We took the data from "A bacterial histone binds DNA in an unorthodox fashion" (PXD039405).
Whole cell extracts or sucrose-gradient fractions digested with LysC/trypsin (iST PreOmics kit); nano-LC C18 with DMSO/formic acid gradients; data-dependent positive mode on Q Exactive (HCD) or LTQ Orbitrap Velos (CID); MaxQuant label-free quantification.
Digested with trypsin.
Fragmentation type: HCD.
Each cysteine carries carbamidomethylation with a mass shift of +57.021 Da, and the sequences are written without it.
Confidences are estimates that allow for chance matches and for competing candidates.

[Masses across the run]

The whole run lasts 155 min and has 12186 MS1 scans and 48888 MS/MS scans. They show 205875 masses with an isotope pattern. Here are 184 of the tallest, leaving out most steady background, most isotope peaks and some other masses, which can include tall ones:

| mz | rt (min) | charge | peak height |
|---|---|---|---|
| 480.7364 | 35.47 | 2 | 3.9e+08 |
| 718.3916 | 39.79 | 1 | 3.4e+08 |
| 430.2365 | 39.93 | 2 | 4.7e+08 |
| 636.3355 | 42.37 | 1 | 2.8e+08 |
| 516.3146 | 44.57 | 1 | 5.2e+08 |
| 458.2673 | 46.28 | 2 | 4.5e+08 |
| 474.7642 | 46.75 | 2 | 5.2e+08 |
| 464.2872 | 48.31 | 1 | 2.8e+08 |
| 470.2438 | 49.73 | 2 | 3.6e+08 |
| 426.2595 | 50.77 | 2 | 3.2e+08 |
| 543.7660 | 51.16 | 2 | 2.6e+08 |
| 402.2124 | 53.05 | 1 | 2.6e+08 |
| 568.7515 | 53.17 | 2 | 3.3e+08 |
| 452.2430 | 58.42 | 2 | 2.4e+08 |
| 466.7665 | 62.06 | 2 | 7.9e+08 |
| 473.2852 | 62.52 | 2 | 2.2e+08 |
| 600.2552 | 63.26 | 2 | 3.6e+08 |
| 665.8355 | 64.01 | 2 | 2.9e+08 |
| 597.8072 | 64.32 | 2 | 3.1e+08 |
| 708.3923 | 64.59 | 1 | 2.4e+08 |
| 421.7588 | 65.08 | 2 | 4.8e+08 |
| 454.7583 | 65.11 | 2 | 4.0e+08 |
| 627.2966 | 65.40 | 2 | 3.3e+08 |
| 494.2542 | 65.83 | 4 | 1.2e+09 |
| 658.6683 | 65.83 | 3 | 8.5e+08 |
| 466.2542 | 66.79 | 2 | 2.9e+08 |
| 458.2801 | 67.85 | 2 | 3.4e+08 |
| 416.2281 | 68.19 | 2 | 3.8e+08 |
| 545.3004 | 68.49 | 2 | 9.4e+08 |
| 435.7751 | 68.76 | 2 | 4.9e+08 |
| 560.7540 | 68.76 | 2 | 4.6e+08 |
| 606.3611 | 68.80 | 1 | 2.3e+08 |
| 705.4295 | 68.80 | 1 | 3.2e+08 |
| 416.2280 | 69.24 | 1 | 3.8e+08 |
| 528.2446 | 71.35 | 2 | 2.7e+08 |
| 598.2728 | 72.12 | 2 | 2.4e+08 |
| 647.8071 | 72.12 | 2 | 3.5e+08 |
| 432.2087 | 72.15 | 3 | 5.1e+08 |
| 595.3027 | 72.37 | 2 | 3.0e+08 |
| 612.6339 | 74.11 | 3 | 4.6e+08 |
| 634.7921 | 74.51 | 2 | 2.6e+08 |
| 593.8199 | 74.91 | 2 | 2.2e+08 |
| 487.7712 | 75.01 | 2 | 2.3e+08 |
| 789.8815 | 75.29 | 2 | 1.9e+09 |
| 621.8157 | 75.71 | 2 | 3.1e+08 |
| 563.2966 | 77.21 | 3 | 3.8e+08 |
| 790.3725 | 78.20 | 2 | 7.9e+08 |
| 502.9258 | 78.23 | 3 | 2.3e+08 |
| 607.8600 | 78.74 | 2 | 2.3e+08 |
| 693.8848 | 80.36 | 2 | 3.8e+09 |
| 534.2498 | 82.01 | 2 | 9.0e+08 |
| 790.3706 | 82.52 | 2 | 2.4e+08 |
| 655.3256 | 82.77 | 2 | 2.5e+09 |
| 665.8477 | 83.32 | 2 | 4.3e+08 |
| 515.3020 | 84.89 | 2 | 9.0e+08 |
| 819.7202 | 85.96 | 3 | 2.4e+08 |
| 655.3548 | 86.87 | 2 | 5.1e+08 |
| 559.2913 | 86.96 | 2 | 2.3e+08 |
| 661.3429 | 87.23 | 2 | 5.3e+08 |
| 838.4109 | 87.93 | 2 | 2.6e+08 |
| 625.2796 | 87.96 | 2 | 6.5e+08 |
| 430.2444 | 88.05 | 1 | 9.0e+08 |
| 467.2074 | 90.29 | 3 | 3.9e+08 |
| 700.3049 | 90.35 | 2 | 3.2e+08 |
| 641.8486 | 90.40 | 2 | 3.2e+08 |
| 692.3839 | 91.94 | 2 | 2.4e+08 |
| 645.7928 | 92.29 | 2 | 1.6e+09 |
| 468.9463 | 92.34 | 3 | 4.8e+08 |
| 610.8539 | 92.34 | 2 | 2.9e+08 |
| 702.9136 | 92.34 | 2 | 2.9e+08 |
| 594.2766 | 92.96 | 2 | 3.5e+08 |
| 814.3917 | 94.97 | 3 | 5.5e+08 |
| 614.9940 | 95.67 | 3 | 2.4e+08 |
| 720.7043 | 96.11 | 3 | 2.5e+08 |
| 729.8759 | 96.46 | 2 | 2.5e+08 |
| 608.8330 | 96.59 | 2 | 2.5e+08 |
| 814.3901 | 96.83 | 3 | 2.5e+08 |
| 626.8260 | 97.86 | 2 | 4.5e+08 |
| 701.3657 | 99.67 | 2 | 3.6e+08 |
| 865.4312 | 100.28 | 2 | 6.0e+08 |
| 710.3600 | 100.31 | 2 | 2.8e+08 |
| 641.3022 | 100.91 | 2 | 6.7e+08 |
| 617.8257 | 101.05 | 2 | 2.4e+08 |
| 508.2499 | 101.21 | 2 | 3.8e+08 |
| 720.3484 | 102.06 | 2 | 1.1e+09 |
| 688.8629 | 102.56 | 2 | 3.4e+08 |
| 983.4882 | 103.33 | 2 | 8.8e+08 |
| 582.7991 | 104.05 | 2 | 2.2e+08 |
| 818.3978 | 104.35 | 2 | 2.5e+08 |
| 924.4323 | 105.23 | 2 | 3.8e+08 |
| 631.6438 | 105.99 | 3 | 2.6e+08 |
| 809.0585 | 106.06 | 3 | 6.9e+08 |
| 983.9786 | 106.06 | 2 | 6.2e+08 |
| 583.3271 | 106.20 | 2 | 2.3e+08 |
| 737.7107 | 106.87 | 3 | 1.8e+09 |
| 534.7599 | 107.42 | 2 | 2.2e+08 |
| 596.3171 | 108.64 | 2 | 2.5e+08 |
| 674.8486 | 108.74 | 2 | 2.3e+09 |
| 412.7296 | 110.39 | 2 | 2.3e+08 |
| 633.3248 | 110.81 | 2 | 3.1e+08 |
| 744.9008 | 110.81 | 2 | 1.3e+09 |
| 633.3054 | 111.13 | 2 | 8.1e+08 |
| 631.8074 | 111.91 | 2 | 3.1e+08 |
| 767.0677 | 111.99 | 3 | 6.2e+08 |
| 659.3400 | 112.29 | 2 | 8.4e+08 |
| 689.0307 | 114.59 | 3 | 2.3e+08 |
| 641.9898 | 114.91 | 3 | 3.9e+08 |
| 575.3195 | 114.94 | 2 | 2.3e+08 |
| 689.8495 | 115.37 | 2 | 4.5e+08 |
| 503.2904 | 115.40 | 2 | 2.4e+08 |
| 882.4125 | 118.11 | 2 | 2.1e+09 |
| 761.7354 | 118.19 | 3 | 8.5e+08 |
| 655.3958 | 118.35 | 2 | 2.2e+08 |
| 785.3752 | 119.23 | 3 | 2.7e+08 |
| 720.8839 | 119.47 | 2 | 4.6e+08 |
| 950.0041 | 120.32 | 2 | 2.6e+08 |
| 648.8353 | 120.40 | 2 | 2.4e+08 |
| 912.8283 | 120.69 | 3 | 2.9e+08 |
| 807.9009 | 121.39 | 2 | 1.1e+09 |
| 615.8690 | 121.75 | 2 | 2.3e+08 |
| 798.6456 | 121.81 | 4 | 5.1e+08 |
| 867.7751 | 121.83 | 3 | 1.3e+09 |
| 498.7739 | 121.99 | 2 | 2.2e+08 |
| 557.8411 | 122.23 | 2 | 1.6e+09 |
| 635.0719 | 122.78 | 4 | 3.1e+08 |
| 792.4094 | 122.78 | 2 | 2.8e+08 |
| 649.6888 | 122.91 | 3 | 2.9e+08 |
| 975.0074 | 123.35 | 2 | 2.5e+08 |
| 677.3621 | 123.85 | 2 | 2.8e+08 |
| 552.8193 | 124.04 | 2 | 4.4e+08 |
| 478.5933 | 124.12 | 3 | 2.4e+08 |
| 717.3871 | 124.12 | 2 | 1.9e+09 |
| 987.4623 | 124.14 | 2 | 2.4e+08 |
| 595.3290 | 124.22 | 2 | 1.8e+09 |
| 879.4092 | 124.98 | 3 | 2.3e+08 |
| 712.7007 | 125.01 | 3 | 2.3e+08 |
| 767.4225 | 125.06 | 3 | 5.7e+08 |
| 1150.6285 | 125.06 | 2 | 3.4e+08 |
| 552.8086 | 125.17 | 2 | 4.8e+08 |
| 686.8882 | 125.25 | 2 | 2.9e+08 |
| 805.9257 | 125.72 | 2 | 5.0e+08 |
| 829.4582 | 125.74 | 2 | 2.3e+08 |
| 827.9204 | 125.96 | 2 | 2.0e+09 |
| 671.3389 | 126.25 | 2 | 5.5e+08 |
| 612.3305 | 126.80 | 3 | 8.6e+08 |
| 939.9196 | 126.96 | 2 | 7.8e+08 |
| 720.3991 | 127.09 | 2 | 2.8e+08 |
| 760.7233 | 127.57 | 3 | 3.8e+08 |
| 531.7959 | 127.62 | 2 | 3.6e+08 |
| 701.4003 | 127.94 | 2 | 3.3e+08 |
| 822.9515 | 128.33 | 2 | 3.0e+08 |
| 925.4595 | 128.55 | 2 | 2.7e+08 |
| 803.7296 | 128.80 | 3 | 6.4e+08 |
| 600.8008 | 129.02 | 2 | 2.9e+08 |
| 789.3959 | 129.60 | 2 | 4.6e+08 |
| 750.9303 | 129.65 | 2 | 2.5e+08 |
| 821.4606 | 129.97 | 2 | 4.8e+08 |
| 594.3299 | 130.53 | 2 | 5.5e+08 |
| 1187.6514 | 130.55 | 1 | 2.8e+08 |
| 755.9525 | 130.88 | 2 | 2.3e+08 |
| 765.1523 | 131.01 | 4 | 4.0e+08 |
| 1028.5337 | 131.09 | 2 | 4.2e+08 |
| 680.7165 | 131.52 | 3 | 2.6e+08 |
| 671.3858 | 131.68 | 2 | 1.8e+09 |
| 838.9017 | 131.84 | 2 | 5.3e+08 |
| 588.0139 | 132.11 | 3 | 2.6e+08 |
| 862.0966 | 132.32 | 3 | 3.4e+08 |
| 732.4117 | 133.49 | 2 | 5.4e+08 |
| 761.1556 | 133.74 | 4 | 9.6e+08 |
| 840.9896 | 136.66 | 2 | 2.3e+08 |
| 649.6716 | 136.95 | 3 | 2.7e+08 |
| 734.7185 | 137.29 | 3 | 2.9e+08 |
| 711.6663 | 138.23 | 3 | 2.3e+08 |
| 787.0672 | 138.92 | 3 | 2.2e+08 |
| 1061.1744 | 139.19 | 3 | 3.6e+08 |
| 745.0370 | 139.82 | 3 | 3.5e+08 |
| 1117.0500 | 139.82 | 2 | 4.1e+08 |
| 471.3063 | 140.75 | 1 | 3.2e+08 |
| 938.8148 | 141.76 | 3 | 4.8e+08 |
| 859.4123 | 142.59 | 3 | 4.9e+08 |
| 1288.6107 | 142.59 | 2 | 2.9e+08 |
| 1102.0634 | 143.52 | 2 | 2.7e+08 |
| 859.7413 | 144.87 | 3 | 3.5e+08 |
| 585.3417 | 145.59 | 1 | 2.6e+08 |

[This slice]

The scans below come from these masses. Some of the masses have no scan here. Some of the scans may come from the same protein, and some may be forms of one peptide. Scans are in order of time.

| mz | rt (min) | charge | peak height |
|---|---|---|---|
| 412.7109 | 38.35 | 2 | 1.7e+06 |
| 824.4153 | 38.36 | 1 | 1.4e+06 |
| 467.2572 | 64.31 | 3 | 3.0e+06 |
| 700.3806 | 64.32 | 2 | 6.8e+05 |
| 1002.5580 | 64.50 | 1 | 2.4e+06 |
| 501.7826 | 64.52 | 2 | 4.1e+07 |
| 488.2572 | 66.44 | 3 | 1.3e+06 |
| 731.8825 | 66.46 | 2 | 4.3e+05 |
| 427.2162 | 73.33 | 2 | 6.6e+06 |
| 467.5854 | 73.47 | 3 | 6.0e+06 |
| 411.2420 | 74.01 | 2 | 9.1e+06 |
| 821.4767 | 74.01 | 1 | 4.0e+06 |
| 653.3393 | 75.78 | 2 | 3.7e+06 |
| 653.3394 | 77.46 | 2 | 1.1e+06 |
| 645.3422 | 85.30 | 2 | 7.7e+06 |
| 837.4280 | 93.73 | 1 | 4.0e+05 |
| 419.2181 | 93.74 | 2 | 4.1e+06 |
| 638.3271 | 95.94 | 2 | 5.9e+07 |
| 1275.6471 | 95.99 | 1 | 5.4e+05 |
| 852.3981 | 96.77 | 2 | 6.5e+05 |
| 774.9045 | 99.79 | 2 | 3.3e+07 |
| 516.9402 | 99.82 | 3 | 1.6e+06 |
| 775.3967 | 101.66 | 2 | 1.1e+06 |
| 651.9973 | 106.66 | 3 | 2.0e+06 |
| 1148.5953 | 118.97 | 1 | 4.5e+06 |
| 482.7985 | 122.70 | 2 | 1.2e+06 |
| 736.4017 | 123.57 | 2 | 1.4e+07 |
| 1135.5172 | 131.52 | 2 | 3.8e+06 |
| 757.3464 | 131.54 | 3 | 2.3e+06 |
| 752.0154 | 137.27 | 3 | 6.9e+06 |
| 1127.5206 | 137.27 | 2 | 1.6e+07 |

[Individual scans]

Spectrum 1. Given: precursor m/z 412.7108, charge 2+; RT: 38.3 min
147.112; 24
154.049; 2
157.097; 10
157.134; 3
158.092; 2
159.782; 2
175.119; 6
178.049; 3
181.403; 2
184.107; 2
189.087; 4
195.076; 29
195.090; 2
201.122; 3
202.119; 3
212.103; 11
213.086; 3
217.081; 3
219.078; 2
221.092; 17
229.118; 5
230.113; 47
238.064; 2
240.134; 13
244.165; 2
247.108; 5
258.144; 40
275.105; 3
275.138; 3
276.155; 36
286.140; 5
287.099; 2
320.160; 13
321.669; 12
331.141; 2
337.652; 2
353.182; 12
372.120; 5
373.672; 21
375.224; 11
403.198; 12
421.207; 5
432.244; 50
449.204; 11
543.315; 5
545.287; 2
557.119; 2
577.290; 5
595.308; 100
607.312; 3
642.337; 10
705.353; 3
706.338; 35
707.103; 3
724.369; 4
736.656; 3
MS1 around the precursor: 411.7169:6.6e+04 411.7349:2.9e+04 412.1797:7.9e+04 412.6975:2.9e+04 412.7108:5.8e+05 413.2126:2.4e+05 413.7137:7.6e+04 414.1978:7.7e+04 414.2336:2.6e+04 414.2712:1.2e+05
Fragment annotation: y1 147.112 | int. GV 157.097 | int. VE-CO 201.122 | a2 202.119 | b2-H2O 212.103 | b2-NH3 213.086 | int. YG 221.092 | int. VE 229.118 | b2 230.113 | y2-H2O 258.144 | y2 276.155 | int. GVE 286.140 | int. YGV 320.160 | y6-H2O++ 353.182 | y3 375.224 | y4 432.244 | int. YGVE 449.204 | y5 595.308 | y6-H2O 705.353 | y6-NH3 706.338
Best match: TQYGVEK [99%]
Protein: Capsular polysaccharide synthesis enzyme Cap8M (capM, Q6MMD7)

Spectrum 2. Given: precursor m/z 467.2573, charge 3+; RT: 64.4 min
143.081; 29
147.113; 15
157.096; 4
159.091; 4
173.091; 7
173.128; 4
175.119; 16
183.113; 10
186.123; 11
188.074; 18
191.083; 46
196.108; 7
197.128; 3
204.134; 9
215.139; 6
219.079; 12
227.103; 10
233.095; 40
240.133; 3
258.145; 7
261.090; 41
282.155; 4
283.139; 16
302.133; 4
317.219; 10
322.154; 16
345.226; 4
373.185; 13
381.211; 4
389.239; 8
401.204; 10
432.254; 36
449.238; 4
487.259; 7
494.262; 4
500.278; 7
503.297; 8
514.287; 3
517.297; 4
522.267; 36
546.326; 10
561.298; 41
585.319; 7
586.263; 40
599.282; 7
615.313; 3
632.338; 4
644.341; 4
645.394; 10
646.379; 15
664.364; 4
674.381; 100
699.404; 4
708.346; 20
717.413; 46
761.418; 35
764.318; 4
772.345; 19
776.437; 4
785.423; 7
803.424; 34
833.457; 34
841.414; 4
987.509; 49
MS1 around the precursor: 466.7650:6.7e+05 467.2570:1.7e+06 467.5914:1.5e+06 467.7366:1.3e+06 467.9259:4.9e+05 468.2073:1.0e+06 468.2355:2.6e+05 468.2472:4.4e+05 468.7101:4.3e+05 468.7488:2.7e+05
Fragment annotation: y1 147.113 | y2-H2O 258.145 | y6++ 381.211 | y3 389.239 | y8++ 494.262 | y4-NH3 500.278 | y4 517.297 | y5 664.364 | y6 761.418 | y8 987.509
Best match: LNGKPEPFQLEK [90%]
Protein: Pseudouridylate synthase (B9G79_03090, A0A1Z3N574)
Likely interfering peptide: MELESAVR (2+), giving y1 175.119 | b2 261.090 | y3 345.226 | y4 432.254 | y5 561.298 | y6 674.381 | y7 803.424

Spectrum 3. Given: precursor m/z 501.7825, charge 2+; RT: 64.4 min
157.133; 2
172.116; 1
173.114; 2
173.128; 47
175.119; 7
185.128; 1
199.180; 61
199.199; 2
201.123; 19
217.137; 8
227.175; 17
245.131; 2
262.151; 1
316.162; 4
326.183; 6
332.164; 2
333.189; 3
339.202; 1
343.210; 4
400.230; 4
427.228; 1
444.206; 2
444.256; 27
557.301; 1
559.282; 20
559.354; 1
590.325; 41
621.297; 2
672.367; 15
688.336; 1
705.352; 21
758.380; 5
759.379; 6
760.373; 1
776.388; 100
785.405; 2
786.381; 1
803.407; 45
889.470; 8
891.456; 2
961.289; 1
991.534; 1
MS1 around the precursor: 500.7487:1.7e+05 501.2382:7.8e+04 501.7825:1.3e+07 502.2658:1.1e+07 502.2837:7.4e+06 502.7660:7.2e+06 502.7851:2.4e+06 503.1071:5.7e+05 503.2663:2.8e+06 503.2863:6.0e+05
Fragment annotation: int. IA-CO 157.133 | y1 175.119 | int. IA 185.128 | a2 199.180 | b2 227.175 | y2 262.151 | y3-NH3 316.162 | y3 333.189 | y6 590.325 | y7 705.352 | y8-H2O 758.380 | y8 776.388 | y9 889.470
Best match: LIADSGLASR [99%]
Protein: Pseudouridylate synthase (B9G79_03090, A0A1Z3N574)
Likely interfering peptide: TVMLDTPAR (2+), giving b2 201.123 | b3 332.164 | y3 343.210 | y4 444.256 | y5 559.282 | y6 672.367 | y7 803.407

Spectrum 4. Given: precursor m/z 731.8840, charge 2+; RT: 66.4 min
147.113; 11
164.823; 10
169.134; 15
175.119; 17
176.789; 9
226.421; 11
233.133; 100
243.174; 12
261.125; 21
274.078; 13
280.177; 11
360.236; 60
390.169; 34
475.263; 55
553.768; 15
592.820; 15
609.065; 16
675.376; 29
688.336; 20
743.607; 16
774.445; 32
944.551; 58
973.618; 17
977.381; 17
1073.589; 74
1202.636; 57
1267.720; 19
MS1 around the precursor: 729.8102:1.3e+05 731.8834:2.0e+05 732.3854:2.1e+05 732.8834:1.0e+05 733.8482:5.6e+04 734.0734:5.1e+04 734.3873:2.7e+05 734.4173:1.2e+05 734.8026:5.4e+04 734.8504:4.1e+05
Fragment annotation: y1 175.119 | a2 233.133 | b2 261.125 | y3 360.236 | b3 390.169 | y4 475.263 | y11-H2O++ 592.820 | y6 675.376 | y7 774.445 | y9 944.551 | y10 1073.589 | y11 1202.636
Best match: M(+15.99)IEEGLVTVN(+0.98)GKR [99%]
Protein: Pseudouridylate synthase (B9G79_03090, A0A1Z3N574)

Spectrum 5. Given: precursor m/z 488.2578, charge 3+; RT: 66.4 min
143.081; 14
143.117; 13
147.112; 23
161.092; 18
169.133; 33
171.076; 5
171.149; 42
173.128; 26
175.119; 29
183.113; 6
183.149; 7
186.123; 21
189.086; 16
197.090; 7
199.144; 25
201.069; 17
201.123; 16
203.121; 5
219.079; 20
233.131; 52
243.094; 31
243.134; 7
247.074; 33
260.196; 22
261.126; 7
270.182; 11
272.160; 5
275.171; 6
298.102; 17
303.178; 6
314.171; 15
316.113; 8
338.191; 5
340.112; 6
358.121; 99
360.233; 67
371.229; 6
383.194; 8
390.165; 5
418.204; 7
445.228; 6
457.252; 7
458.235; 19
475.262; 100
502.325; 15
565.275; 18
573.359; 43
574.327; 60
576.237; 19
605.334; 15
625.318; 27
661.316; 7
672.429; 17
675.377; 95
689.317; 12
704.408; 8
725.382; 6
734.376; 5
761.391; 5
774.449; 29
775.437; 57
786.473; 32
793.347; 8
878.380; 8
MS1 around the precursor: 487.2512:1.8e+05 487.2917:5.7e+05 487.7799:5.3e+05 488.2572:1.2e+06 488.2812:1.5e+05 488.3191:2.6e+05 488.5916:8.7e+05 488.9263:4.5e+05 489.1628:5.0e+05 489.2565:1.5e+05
The same neutral mass as scan 4, in a different charge state and at about the same time. The peaks in common include that scan's b2, b3, y1, y3, y4, y6 and y7.
Fragment annotation: y1 175.119 | a2 233.131 | b2 261.126 | int. GLV 270.182 | int. EEG-H2O 298.102 | int. EEG 316.113 | y6++ 338.191 | y3 360.233 | int. GLVT 371.229 | b3 390.165 | y4-H2O 457.252 | y4-NH3 458.235 | y4 475.262 | y5 574.327 | b5 576.237 | b6-CH4SO 625.318 | y6 675.377 | b6 689.317 | y7 774.449
Best match: M(+15.99)IEEGLVTVN(+0.98)GKR [98%]
Protein: Pseudouridylate synthase (B9G79_03090, A0A1Z3N574)

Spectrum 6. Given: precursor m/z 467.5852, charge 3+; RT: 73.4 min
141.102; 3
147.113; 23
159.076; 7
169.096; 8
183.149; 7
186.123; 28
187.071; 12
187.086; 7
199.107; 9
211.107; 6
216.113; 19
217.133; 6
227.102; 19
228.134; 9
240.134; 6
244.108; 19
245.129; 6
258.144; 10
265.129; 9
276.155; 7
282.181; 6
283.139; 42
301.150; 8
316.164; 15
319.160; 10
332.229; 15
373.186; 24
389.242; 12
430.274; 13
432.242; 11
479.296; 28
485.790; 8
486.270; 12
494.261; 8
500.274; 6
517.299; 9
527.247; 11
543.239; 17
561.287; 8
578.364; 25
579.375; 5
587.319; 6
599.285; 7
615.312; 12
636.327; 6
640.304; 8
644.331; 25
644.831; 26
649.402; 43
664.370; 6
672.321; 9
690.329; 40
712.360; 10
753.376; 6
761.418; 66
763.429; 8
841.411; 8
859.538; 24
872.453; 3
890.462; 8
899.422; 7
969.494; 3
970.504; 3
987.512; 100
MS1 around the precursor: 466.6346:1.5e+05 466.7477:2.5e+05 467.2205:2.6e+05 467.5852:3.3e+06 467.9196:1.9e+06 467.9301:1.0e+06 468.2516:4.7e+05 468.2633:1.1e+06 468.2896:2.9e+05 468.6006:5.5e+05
Fragment annotation: none
Best match: unidentified

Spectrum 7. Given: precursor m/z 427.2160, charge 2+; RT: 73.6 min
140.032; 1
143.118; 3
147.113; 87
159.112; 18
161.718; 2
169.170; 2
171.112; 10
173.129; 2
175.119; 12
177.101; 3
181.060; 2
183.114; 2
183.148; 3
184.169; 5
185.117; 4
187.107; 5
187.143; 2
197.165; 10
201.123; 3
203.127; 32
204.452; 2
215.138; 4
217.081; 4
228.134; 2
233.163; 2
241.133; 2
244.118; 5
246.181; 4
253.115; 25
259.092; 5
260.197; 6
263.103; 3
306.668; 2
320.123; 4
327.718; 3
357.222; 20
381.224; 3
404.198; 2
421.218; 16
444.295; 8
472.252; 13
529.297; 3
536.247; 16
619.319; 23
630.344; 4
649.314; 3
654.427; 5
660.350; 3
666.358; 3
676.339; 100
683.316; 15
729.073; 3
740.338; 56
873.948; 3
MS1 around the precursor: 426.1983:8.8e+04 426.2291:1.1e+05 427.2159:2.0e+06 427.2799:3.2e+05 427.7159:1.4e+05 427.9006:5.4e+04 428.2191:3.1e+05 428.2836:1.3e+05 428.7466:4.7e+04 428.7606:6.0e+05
Fragment annotation: a2 143.118 | b2 171.112 | y1 175.119 | int. GFD 320.123 | y3-CH4SO 357.222 | y3-NH3 404.198 | y3 421.218 | y4-CH4SO 472.252 | y4 536.247 | y5-CH4SO 619.319 | y6-CH4SO 676.339 | y5 683.316 | y6 740.338
Best match: IGFDVM(+15.99)R [99%]
Protein: Pseudouridylate synthase (B9G79_03090, A0A1Z3N574)

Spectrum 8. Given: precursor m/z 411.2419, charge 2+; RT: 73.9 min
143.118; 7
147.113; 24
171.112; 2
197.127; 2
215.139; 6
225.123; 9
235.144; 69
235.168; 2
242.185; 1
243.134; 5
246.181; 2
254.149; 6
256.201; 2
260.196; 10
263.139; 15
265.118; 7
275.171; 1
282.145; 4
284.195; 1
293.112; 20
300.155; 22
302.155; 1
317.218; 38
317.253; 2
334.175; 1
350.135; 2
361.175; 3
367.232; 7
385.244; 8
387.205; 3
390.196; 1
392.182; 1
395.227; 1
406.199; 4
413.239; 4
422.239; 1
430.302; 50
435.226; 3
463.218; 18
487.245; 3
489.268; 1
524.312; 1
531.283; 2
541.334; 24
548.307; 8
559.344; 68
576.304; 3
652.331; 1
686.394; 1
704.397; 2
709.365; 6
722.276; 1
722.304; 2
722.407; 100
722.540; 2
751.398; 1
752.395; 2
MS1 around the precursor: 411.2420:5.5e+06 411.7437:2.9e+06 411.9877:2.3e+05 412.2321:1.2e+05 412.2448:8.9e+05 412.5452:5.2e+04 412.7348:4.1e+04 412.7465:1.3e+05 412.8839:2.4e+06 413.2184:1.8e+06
Fragment annotation: int. LG-CO 143.118 | y1 147.113 | int. LG 171.112 | int. EL-CO 215.139 | int. EL-H2O 225.123 | a2 235.144 | y2-H2O 242.185 | int. EL 243.134 | y2 260.196 | b2 263.139 | int. YE-CO 265.118 | int. ELG-H2O 282.145 | int. LGI 284.195 | int. YE 293.112 | int. ELG 300.155 | y3 317.218 | b3 392.182 | int. YEL 406.199 | int. ELGI 413.239 | y4 430.302 | int. YELG 463.218 | y5-H2O 541.334 | y5 559.344 | y6-H2O 704.397 | y6 722.407
Best match: VYELGIK [99%]
Protein: Pseudouridylate synthase (B9G79_03090, A0A1Z3N574)

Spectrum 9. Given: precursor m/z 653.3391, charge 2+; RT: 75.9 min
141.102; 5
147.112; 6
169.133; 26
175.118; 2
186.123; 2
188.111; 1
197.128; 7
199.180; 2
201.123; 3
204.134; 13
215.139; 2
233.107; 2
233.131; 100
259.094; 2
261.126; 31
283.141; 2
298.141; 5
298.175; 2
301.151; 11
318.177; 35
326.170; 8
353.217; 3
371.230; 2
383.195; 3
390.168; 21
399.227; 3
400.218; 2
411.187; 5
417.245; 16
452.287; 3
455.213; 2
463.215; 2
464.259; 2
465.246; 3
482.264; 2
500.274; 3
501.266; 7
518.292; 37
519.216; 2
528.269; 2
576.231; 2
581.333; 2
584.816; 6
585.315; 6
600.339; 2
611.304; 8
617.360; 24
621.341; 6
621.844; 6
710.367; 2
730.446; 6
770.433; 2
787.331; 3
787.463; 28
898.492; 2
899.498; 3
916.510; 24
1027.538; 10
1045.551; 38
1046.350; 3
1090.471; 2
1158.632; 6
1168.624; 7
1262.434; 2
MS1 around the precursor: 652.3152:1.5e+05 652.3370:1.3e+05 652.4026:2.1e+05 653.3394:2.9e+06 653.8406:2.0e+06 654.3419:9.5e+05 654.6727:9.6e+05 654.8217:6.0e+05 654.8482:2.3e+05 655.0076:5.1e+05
Against scan 5, this peptide measures about 157.09 Da lighter. Shared peaks include scan 5's b2, b3 and b5. Moved by the same mass: scan 5's y4 to 318.177 (y3 here), y5 to 417.245 (y4 here), y6 to 518.292 (y5 here), y7 to 617.360 (y6 here).
Fragment annotation: y1 147.112 | y2-H2O 186.123 | b2-CH4SO 197.128 | int. VT 201.123 | y2 204.134 | a2 233.131 | int. EE 259.094 | b2 261.126 | y3-NH3 301.151 | y3 318.177 | b3-CH4SO 326.170 | int. GLVT 371.230 | b3 390.168 | y4-NH3 400.218 | y4 417.245 | b4-CH4SO 455.213 | y5-NH3 501.266 | y5 518.292 | b4 519.216 | b5 576.231 | y6-NH3 600.339 | y6 617.360 | parent-CH4SO++ 621.341 | parent-CH4SO++ iso1 621.844 | y7 730.446 | y8-NH3 770.433 | y8 787.463 | y9-H2O 898.492 | y9 916.510 | y10-H2O 1027.538 | y10 1045.551 | y11 1158.632
Best match: M(+15.99)IEEGLVTVNGK [99%]
Protein: Pseudouridylate synthase (B9G79_03090, A0A1Z3N574)

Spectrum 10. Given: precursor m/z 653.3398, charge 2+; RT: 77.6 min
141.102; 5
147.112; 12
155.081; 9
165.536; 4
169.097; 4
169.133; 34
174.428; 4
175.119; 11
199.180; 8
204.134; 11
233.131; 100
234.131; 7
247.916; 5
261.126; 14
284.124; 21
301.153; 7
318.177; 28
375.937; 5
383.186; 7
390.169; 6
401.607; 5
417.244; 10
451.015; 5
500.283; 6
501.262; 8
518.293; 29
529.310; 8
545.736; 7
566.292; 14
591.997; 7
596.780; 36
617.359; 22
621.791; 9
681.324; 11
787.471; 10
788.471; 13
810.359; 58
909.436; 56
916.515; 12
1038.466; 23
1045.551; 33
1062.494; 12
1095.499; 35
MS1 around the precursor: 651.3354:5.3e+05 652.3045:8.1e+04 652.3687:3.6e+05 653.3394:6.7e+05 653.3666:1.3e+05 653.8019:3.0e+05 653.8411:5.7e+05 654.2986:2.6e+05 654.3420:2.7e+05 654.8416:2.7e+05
The same precursor as scan 9, but 2 min later. Recurring here: scan 9's y2, y3, y4, y5, y6, y8, y9 and y10.
Fragment annotation: y1 147.112 | y2 204.134 | a2 233.131 | b2 261.126 | y3-NH3 301.153 | y3 318.177 | b3 390.169 | y4 417.244 | y5-H2O 500.283 | y5-NH3 501.262 | y5 518.293 | y6 617.359 | y8 787.471 | y9 916.515 | y10 1045.551
Best match: M(+15.99)IEEGLVTVNGK [99%]
Protein: Pseudouridylate synthase (B9G79_03090, A0A1Z3N574)

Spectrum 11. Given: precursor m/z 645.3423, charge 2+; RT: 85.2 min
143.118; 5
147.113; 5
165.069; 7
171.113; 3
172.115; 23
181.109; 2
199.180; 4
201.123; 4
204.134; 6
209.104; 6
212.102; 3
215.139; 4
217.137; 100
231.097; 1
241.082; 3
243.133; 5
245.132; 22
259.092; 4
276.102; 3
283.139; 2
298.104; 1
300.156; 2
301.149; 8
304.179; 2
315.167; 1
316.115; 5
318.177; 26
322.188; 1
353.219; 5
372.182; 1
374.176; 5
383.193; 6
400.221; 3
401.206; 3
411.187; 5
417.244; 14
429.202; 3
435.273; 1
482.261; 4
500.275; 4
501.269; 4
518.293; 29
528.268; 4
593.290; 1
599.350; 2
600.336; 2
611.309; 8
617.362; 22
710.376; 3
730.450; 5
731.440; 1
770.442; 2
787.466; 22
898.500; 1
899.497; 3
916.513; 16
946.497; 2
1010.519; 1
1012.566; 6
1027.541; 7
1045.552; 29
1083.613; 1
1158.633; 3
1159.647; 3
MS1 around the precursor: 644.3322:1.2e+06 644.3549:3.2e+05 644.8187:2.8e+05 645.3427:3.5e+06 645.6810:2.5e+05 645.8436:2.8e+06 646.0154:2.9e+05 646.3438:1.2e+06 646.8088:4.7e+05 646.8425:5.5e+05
Relative to scan 9, the neutral mass is about 15.99 Da lighter. Shared peaks include scan 9's y4, y5, y6, y7, y8, y9, y10 and y11. Shifted by that mass: that scan's b2 to 245.132, b3 to 374.176.
Fragment annotation: int. GL-CO 143.118 | y1 147.113 | int. GL 171.113 | int. VT 201.123 | y2 204.134 | int. IE-CO 215.139 | a2 217.137 | int. EE-CO 231.097 | int. EE-H2O 241.082 | int. IE 243.133 | b2 245.132 | int. EE 259.092 | int. EEG-H2O 298.104 | int. EGL 300.156 | y3-NH3 301.149 | int. TVN 315.167 | int. EEG 316.115 | y3 318.177 | b3 374.176 | y4-NH3 400.221 | y4 417.244 | y5-NH3 501.269 | y5 518.293 | y6-H2O 599.350 | y6-NH3 600.336 | y6 617.362 | y7 730.450 | y8-NH3 770.442 | y8 787.466 | y9-H2O 898.500 | y9 916.513 | y10-H2O 1027.541 | y10 1045.552 | y11 1158.633
Best match: MIEEGLVTVNGK [99%]
Protein: Pseudouridylate synthase (B9G79_03090, A0A1Z3N574)

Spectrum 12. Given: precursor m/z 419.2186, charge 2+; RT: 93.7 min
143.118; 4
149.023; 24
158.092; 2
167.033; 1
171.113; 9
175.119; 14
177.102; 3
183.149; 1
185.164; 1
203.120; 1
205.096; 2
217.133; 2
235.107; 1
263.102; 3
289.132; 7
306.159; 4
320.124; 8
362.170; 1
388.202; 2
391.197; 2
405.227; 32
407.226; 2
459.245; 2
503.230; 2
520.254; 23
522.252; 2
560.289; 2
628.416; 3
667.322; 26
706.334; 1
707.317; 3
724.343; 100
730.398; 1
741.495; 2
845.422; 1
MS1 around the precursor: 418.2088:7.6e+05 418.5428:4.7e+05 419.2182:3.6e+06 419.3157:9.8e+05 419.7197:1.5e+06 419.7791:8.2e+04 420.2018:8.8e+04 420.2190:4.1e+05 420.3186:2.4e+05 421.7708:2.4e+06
Compared with scan 7, this peptide measures about 15.99 Da lighter. The peaks in common include that scan's b2 and y1. Moved by the same mass: scan 7's y3 to 405.227, y4 to 520.254, y5 to 667.322, y6 to 724.343.
Fragment annotation: a2 143.118 | y1-NH3 158.092 | b2 171.113 | y1 175.119 | int. GF-CO 177.102 | int. GF 205.096 | int. FD-CO 235.107 | int. FD 263.102 | y2-NH3 289.132 | y2 306.159 | int. GFD 320.124 | int. FDV 362.170 | y3-NH3 388.202 | y3 405.227 | y4-NH3 503.230 | y4 520.254 | y5 667.322 | y6-H2O 706.334 | y6-NH3 707.317 | y6 724.343
Best match: IGFDVMR [99%]
Protein: Pseudouridylate synthase (B9G79_03090, A0A1Z3N574)

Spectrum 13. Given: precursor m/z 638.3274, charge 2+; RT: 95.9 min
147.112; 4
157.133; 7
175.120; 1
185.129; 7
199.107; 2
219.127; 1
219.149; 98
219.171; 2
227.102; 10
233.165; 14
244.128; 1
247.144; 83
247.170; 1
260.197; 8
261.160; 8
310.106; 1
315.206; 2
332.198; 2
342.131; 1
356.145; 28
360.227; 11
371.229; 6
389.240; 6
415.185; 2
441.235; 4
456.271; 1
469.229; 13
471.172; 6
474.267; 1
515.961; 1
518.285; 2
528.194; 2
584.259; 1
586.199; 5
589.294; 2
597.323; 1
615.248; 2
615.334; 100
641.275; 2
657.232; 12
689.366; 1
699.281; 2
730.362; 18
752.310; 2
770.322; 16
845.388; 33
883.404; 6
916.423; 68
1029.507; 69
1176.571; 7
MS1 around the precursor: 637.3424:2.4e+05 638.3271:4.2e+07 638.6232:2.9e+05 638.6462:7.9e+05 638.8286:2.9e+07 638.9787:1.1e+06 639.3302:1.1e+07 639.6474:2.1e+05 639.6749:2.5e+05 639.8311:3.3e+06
Fragment annotation: y1 147.112 | int. LA-CO 157.133 | int. LA 185.129 | int. PE-CO 199.107 | a2 219.149 | int. PE 227.102 | int. FL-CO 233.165 | b2 247.144 | y2 260.197 | int. FL 261.160 | int. FLA 332.198 | int. DPE 342.131 | int. PEE 356.145 | b3 360.227 | y3-H2O 371.229 | y3 389.240 | int. LADD 415.185 | int. PEEI 469.229 | int. DPEE 471.172 | y4 518.285 | y5-H2O 597.323 | y5 615.334 | y6 730.362 | y7 845.388 | y8 916.423 | y9 1029.507 | y10 1176.571
Best match: VFLADDPEEIK [99%]
Protein: Pseudouridylate synthase (B9G79_03090, A0A1Z3N574)

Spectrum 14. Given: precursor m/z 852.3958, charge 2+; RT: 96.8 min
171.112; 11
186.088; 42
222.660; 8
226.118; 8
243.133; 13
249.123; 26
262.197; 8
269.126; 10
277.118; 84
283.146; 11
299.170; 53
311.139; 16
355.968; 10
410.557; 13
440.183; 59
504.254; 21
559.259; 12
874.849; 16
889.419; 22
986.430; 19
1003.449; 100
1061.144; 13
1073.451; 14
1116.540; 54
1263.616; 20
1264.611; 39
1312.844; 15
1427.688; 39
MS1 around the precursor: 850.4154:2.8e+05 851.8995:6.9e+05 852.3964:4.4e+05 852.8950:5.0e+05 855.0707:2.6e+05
Fragment annotation: a2 249.123 | b2 277.118 | int. YF-CO 283.146 | int. YF 311.139 | b3 440.183 | y4 504.254 | y7 889.419 | y8-NH3 986.430 | y8 1003.449 | y9 1116.540 | y10 1263.616 | y10 iso1 1264.611
Best match: FEYFLNQQESQNR selected as M+1 [99%]
Protein: Uncharacterized protein (Bd1555, Q6MMR8)

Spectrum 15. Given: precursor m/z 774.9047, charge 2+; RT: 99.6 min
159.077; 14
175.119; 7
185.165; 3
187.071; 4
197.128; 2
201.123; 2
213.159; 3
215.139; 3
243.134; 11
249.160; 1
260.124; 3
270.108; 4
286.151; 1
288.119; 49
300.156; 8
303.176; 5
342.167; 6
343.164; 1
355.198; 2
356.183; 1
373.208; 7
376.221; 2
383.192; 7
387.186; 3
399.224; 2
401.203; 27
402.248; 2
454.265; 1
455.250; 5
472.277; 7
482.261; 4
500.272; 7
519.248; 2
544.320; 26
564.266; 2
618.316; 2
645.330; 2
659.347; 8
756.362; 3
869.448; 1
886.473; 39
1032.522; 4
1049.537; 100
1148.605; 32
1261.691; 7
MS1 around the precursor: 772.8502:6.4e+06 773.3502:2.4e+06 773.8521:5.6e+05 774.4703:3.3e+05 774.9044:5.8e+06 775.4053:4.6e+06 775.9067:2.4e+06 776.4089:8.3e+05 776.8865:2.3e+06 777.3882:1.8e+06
Fragment annotation: b2 159.077 | y1 175.119 | int. LV-CO 185.165 | int. GE 187.071 | int. LV 213.159 | int. EL-CO 215.139 | int. EL 243.134 | a3 260.124 | b3-H2O 270.108 | y2-NH3 286.151 | b3 288.119 | int. GEL 300.156 | y2 303.176 | a4 373.208 | int. LVY 376.221 | b4-H2O 383.192 | int. GELV 399.224 | b4 401.203 | y3 402.248 | a5 472.277 | b5-H2O 482.261 | b5 500.272 | y5 544.320 | b6-H2O 645.330 | y6 659.347 | y7-NH3 756.362 | y8-NH3 869.448 | y8 886.473 | y9 1049.537 | y10 1148.605 | y11 1261.691
Best match: TGELVYLNDAAVQR [99%]
Protein: Pseudouridylate synthase (B9G79_03090, A0A1Z3N574)

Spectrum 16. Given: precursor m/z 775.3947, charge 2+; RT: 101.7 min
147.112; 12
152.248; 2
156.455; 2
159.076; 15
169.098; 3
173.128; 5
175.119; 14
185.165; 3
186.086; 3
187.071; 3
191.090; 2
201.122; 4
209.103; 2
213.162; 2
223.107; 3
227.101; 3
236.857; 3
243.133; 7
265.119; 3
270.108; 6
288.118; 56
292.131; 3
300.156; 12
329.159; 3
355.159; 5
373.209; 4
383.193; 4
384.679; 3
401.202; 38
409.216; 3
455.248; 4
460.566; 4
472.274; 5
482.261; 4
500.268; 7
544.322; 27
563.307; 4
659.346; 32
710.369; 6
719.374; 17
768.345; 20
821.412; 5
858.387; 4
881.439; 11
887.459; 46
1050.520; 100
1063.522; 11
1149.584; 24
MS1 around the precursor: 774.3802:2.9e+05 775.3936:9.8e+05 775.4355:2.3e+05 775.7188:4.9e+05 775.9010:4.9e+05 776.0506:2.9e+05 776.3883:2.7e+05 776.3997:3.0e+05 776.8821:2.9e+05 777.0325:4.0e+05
Relative to scan 15, this peptide measures about 0.98 Da heavier. The peaks in common include that scan's b2, b3, b4, b5, y1, y5 and y6. Shifted by that mass: that scan's y8 to 887.459, y9 to 1050.520, y10 to 1149.584.
Fragment annotation: b2 159.076 | y1 175.119 | int. LV-CO 185.165 | int. GE 187.071 | int. LV 213.162 | int. EL 243.133 | b3-H2O 270.108 | b3 288.118 | int. GEL 300.156 | a4 373.209 | b4-H2O 383.193 | b4 401.202 | a5 472.274 | b5-H2O 482.261 | b5 500.268 | y5 544.322 | y6 659.346 | y8 887.459 | y9 1050.520 | y10 1149.584
Best match: TGELVYLN(+0.98)DAAVQR [98%]
Protein: Pseudouridylate synthase (B9G79_03090, A0A1Z3N574)

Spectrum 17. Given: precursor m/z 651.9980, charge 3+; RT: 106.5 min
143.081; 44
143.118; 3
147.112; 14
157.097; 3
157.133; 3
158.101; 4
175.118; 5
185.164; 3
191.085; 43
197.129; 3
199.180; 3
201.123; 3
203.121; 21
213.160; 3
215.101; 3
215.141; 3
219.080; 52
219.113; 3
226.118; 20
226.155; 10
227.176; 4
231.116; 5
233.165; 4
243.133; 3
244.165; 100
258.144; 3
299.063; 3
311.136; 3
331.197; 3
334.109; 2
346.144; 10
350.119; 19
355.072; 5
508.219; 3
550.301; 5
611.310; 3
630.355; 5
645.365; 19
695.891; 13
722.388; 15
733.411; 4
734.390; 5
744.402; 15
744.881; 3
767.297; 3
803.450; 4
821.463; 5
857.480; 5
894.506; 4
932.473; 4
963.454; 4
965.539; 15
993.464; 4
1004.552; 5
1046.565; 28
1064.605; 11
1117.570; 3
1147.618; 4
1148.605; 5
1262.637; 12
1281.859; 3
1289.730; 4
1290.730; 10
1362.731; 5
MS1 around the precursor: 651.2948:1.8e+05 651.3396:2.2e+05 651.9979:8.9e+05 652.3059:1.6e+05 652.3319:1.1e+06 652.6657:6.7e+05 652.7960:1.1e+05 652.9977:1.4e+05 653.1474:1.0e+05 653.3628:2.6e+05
Fragment annotation: y1 147.112 | a2 191.085 | int. LL-CO 199.180 | int. MV-CO 203.121 | int. VD 215.101 | b2 219.080 | int. PQ 226.118 | y2-H2O 226.155 | int. LL 227.176 | int. MV 231.116 | y2 244.165 | int. MVD 346.144 | b3 350.119 | y12++ 645.365 | y13++ 695.891 | y14-H2O++ 744.402 | y14-NH3++ 744.881 | y8 894.506 | y9 965.539 | y10 1064.605 | y12 1289.730
Best match: SMMVDTPQVATHLLADPK [99%]
Protein: Capsular polysaccharide synthesis enzyme Cap8M (capM, Q6MMD7)

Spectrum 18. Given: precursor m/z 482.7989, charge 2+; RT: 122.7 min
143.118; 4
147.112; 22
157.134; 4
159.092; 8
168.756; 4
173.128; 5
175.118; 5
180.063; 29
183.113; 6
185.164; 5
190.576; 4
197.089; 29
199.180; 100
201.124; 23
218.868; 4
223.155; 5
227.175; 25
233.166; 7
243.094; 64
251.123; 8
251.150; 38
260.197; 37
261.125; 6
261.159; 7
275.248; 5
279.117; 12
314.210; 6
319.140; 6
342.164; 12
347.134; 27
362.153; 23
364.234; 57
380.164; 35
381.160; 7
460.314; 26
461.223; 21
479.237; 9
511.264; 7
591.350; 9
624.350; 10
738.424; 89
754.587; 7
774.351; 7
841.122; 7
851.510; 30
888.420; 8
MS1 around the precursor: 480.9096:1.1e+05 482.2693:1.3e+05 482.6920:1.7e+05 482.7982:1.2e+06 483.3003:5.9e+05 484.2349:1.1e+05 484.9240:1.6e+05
Fragment annotation: y1 147.112 | a2 199.180 | b2 227.175 | y2 260.197 | int. TVL 314.210 | int. FMT-H2O 362.153 | int. FMT 380.164 | y4 460.314 | y5 591.350 | y6 738.424 | y7 851.510
Best match: ILFMTVLK [99%]
Protein: Capsular polysaccharide synthesis enzyme Cap8M (capM, Q6MMD7)

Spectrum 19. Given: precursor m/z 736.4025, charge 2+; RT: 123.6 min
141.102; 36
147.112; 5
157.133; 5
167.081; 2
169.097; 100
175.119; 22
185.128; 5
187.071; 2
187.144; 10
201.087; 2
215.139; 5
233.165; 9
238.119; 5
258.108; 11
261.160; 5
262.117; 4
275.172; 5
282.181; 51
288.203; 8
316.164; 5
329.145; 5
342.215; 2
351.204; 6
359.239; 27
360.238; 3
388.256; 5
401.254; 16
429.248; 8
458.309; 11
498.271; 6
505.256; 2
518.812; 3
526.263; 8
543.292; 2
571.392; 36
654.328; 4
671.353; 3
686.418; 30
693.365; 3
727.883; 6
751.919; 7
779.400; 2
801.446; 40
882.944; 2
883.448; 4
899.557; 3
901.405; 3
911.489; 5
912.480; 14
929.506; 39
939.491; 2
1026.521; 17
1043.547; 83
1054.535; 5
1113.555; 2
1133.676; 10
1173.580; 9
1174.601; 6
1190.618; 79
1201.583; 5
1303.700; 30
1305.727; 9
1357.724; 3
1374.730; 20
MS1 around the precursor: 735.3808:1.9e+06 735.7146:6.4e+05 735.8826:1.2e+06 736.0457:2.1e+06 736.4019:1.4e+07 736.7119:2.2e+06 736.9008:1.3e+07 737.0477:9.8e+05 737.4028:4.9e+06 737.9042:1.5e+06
Fragment annotation: a2 141.102 | int. AL-CO 157.133 | b2 169.097 | y1 175.119 | int. AL 185.128 | int. LF-CO 233.165 | int. LF 261.160 | int. FN 262.117 | b3 282.181 | y2 288.203 | y3-NH3 342.215 | y3 359.239 | a4 401.254 | b4 429.248 | y4 458.309 | b5-NH3 526.263 | b5 543.292 | y5 571.392 | b6-NH3 654.328 | b6 671.353 | y6 686.418 | parent-NH3++ 727.883 | y7 801.446 | b8 901.405 | y8-H2O 911.489 | y8-NH3 912.480 | y8 929.506 | y9-NH3 1026.521 | y9 1043.547 | b10 1113.555 | y10-NH3 1173.580 | y10 1190.618 | y11 1303.700 | y12 1374.730
Best match: PALFNQDDLVALR [99%]
Protein: Capsular polysaccharide synthesis enzyme Cap8M (capM, Q6MMD7)

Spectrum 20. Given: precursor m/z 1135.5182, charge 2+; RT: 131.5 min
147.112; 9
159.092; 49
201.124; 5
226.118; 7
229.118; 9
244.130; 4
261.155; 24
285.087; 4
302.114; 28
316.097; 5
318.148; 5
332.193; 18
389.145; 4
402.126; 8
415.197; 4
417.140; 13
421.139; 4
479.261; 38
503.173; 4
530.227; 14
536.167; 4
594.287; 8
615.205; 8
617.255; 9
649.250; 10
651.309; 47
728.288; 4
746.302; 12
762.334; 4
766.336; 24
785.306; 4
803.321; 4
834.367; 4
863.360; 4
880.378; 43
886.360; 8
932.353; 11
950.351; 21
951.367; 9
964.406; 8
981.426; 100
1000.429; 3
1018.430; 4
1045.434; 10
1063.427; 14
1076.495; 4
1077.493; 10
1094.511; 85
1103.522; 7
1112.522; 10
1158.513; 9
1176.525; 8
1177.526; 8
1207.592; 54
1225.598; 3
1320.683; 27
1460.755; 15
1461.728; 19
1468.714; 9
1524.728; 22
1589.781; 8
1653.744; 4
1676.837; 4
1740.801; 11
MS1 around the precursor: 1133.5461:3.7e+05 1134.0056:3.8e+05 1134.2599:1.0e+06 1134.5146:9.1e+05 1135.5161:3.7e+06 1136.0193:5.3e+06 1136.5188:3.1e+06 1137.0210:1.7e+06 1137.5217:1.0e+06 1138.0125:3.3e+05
Fragment annotation: y1 147.112 | W immonium 159.092 | a2 201.124 | b2 229.118 | y2-NH3 244.130 | y2 261.155 | int. DW 302.114 | int. GM(+15.99)L 318.148 | y3 332.193 | int. WDS 389.145 | int. NDGD 402.126 | b3 415.197 | int. DWD 417.140 | int. SEGM(+15.99) 421.139 | y4 479.261 | b4 530.227 | y5 594.287 | b5 617.255 | y6 651.309 | b6-H2O 728.288 | b6 746.302 | y7 766.336 | b7-H2O 785.306 | b7 803.321 | y8-NH3 863.360 | y8 880.378 | b8-CH4SO 886.360 | b8 950.351 | y9-NH3 964.406 | y9 981.426 | b9-H2O 1045.434 | y10-H2O 1076.495 | y10-NH3 1077.493 | y10 1094.511 | parent-CH4SO++ 1103.522 | b10-CH4SO 1112.522 | b10-H2O 1158.513 | b10 1176.525 | b10 iso1 1177.526 | y11 1207.592 | y12 1320.683 | y14 1524.728 | y15-CH4SO 1589.781 | y16 1740.801
Best match: LDWDSEGM(+15.99)LLLTNDGDFANK [85%] / LDWDSEGM(+15.99)LILTNDGDFANK [10%]
Leucine and isoleucine cannot be told apart here.
Protein: Pseudouridylate synthase (B9G79_03090, A0A1Z3N574)

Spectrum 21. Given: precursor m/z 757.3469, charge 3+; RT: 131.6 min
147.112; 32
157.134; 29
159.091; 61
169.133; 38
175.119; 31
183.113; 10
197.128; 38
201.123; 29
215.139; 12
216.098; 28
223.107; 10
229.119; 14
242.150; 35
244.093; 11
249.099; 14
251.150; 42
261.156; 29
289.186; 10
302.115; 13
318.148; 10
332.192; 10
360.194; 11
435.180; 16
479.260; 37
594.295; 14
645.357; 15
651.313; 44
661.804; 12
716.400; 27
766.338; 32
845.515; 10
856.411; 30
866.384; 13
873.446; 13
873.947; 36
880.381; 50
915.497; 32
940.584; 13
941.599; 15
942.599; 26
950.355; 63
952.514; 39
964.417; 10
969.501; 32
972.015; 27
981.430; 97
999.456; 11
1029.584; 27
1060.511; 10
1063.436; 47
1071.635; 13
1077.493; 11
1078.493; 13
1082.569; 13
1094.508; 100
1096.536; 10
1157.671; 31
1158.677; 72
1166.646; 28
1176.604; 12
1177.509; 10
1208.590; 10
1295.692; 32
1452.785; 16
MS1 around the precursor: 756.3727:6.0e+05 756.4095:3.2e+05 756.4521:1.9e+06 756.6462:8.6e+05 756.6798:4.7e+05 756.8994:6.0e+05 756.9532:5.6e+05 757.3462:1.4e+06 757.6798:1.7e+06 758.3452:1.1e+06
Same neutral mass as scan 20, in a different charge state and at about the same time. The peaks in common include that scan's y3, y4, y5, y6, y7, y8, y9 and y10.
Fragment annotation: y1 147.112 | W immonium 159.091 | int. LT-H2O 197.128 | a2 201.123 | int. LT 215.139 | int. TN 216.098 | b2 229.119 | y2 261.156 | int. DW 302.115 | int. GM(+15.99)L 318.148 | y3 332.192 | y4 479.260 | y5 594.295 | y6 651.313 | y7 766.338 | y8 880.381 | b8 950.355 | y9-NH3 964.417 | y9 981.430 | b9 1063.436 | y10-NH3 1077.493 | y10-NH3 iso1 1078.493 | y10 1094.508
Best match: LDWDSEGM(+15.99)LLLTNDGDFANK [85%] / LDWDSEGM(+15.99)LILTNDGDFANK [10%]
Leucine and isoleucine cannot be told apart here.
Protein: Pseudouridylate synthase (B9G79_03090, A0A1Z3N574)

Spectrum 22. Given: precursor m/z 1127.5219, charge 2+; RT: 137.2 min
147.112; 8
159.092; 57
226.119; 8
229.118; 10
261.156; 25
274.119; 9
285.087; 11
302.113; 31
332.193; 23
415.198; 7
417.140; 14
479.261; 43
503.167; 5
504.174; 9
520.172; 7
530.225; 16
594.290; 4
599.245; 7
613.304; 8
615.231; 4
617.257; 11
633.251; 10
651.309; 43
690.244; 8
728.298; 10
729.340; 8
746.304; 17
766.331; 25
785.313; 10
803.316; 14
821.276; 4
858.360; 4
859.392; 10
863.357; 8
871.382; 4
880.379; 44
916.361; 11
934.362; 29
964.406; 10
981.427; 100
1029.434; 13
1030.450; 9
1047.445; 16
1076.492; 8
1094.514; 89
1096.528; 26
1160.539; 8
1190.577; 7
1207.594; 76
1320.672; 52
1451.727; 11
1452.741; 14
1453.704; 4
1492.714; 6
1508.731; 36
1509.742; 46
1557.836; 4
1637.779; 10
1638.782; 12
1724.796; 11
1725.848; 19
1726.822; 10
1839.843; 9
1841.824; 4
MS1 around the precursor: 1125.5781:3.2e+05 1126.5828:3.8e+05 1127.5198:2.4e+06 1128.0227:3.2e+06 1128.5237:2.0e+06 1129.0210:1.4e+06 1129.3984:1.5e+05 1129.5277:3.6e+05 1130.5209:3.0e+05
Relative to scan 21, this peptide measures about 15.99 Da lighter. The peaks in common include that scan's y3, y4, y5, y6, y7, y8, y9 and y10. Moved by the same mass: scan 21's b8 to 934.362, b9 to 1047.445.
Fragment annotation: y1 147.112 | W immonium 159.092 | b2 229.118 | y2 261.156 | int. DW-CO 274.119 | int. DW 302.113 | y3 332.193 | b3 415.198 | int. DWD 417.140 | y4 479.261 | int. DWDS 504.174 | b4 530.225 | y5 594.290 | b5-H2O 599.245 | b5 617.257 | y6 651.309 | b6 746.304 | y7 766.331 | b7-H2O 785.313 | b7 803.316 | y8-NH3 863.357 | y8 880.379 | b8 934.362 | y9-NH3 964.406 | y9 981.427 | b9-H2O 1029.434 | b9 1047.445 | y10-H2O 1076.492 | y10 1094.514 | b10 1160.539 | y11-NH3 1190.577 | y11 1207.594 | y12 1320.672 | y13 1451.727 | y13 iso1 1452.741 | y14 1508.731 | y14 iso1 1509.742 | y15 1637.779 | y15 iso1 1638.782 | y17 1839.843
Best match: LDWDSEGMLLLTNDGDFANK [85%] / LDWDSEGMLILTNDGDFANK [10%]
Leucine and isoleucine cannot be told apart here.
Protein: Pseudouridylate synthase (B9G79_03090, A0A1Z3N574)

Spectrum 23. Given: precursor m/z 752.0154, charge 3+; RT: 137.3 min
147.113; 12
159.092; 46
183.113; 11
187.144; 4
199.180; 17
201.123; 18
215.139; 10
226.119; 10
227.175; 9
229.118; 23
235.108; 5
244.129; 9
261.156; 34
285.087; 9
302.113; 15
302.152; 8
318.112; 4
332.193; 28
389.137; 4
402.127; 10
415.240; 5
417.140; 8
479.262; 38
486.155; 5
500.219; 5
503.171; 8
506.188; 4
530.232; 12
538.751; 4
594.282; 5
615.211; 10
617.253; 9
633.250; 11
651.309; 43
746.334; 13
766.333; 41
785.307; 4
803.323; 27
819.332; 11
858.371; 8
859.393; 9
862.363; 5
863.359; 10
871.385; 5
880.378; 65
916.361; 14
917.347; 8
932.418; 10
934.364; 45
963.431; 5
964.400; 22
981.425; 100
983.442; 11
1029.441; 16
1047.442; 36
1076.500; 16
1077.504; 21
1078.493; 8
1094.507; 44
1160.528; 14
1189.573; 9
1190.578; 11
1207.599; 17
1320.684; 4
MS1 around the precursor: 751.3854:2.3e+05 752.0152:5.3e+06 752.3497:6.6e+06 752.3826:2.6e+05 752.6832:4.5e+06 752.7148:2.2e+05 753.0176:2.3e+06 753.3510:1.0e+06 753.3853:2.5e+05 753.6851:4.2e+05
Same neutral mass as scan 22, at another charge and at about the same time. Shared peaks include that scan's y5, y6, y7, y8, y9, y10, y11 and y12.
Fragment annotation: y1 147.113 | W immonium 159.092 | int. LT-CO 187.144 | int. LL-CO 199.180 | a2 201.123 | int. LT 215.139 | int. LL 227.175 | b2 229.118 | y2-NH3 244.129 | y2 261.156 | int. DW 302.113 | int. GML 302.152 | int. EGM 318.112 | y3 332.193 | int. NDGD 402.127 | int. GMLL 415.240 | int. DWD 417.140 | y4 479.262 | b4 530.232 | y10-H2O++ 538.751 | y5 594.282 | b5 617.253 | y6 651.309 | parent-NH3+++ 746.334 | y7 766.333 | b7-H2O 785.307 | b7 803.323 | y8-H2O 862.363 | y8-NH3 863.359 | y8 880.378 | b8-H2O 916.361 | b8 934.364 | y9-H2O 963.431 | y9-NH3 964.400 | y9 981.425 | b9-H2O 1029.441 | b9 1047.442 | y10-H2O 1076.500 | y10-H2O iso1 1077.504 | y10 1094.507 | b10 1160.528 | y11-H2O 1189.573 | y11-NH3 1190.578 | y11 1207.599 | y12 1320.684
Best match: LDWDSEGMLLLTNDGDFANK [85%] / LDWDSEGMLILTNDGDFANK [10%]
Leucine and isoleucine cannot be told apart here.
Protein: Pseudouridylate synthase (B9G79_03090, A0A1Z3N574)

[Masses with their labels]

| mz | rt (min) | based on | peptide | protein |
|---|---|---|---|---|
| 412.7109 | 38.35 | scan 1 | TQYGVEK | capM |
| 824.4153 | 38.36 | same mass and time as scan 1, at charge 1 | TQYGVEK | capM |
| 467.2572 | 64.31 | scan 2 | LNGKPEPFQLEK | Pseudouridylate synthase (A0A1Z3N574) |
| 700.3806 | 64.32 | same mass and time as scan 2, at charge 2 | LNGKPEPFQLEK | Pseudouridylate synthase (A0A1Z3N574) |
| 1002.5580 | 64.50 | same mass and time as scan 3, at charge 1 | LIADSGLASR | Pseudouridylate synthase (A0A1Z3N574) |
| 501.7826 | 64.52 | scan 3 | LIADSGLASR | Pseudouridylate synthase (A0A1Z3N574) |
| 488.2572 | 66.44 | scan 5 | M(+15.99)IEEGLVTVN(+0.98)GKR | Pseudouridylate synthase (A0A1Z3N574) |
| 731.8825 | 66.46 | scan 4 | M(+15.99)IEEGLVTVN(+0.98)GKR | Pseudouridylate synthase (A0A1Z3N574) |
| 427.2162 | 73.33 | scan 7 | IGFDVM(+15.99)R | Pseudouridylate synthase (A0A1Z3N574) |
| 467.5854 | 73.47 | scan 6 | unlabelled | - |
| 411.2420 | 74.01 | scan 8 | VYELGIK | Pseudouridylate synthase (A0A1Z3N574) |
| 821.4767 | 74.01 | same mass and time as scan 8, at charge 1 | VYELGIK | Pseudouridylate synthase (A0A1Z3N574) |
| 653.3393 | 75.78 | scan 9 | M(+15.99)IEEGLVTVNGK | Pseudouridylate synthase (A0A1Z3N574) |
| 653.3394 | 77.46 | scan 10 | M(+15.99)IEEGLVTVNGK | Pseudouridylate synthase (A0A1Z3N574) |
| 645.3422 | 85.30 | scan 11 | MIEEGLVTVNGK | Pseudouridylate synthase (A0A1Z3N574) |
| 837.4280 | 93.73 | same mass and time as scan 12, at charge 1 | IGFDVMR | Pseudouridylate synthase (A0A1Z3N574) |
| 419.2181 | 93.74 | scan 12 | IGFDVMR | Pseudouridylate synthase (A0A1Z3N574) |
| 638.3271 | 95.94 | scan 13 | VFLADDPEEIK | Pseudouridylate synthase (A0A1Z3N574) |
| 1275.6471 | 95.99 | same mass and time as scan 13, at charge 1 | VFLADDPEEIK | Pseudouridylate synthase (A0A1Z3N574) |
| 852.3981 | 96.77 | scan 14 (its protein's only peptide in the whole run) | FEYFLNQQESQNR selected as M+1 | Uncharacterized protein (Q6MMR8) (rests on one peptide) |
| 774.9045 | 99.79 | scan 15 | TGELVYLNDAAVQR | Pseudouridylate synthase (A0A1Z3N574) |
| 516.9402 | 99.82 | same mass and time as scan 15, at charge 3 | TGELVYLNDAAVQR | Pseudouridylate synthase (A0A1Z3N574) |
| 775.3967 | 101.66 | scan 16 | TGELVYLN(+0.98)DAAVQR | Pseudouridylate synthase (A0A1Z3N574) |
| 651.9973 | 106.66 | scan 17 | SMMVDTPQVATHLLADPK | capM |
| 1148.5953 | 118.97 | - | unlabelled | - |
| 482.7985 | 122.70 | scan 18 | ILFMTVLK | capM |
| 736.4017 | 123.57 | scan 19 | PALFNQDDLVALR | capM |
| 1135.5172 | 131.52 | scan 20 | LDWDSEGM(+15.99)LLLTNDGDFANK | Pseudouridylate synthase (A0A1Z3N574) |
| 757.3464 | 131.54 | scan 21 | LDWDSEGM(+15.99)LLLTNDGDFANK | Pseudouridylate synthase (A0A1Z3N574) |
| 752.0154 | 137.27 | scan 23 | LDWDSEGMLLLTNDGDFANK | Pseudouridylate synthase (A0A1Z3N574) |
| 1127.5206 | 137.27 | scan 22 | LDWDSEGMLLLTNDGDFANK | Pseudouridylate synthase (A0A1Z3N574) |

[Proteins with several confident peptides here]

- Scans 1, 17, 18 and 19: 4 peptides of Capsular polysaccharide synthesis enzyme Cap8M (capM, Q6MMD7). These scans cover residues 58-75, 111-130 and 171-178 of its 187 residues.
- Scans 2, 3, 4, 5, 7, 8, 9, 10, 11, 12, 13, 15, 16, 20, 21, 22 and 23: 9 peptides of Pseudouridylate synthase (B9G79_03090, A0A1Z3N574). These scans cover residues 15-24, 30-49, 112-131, 147-158, 211-217 and 233-257 of its 294 residues.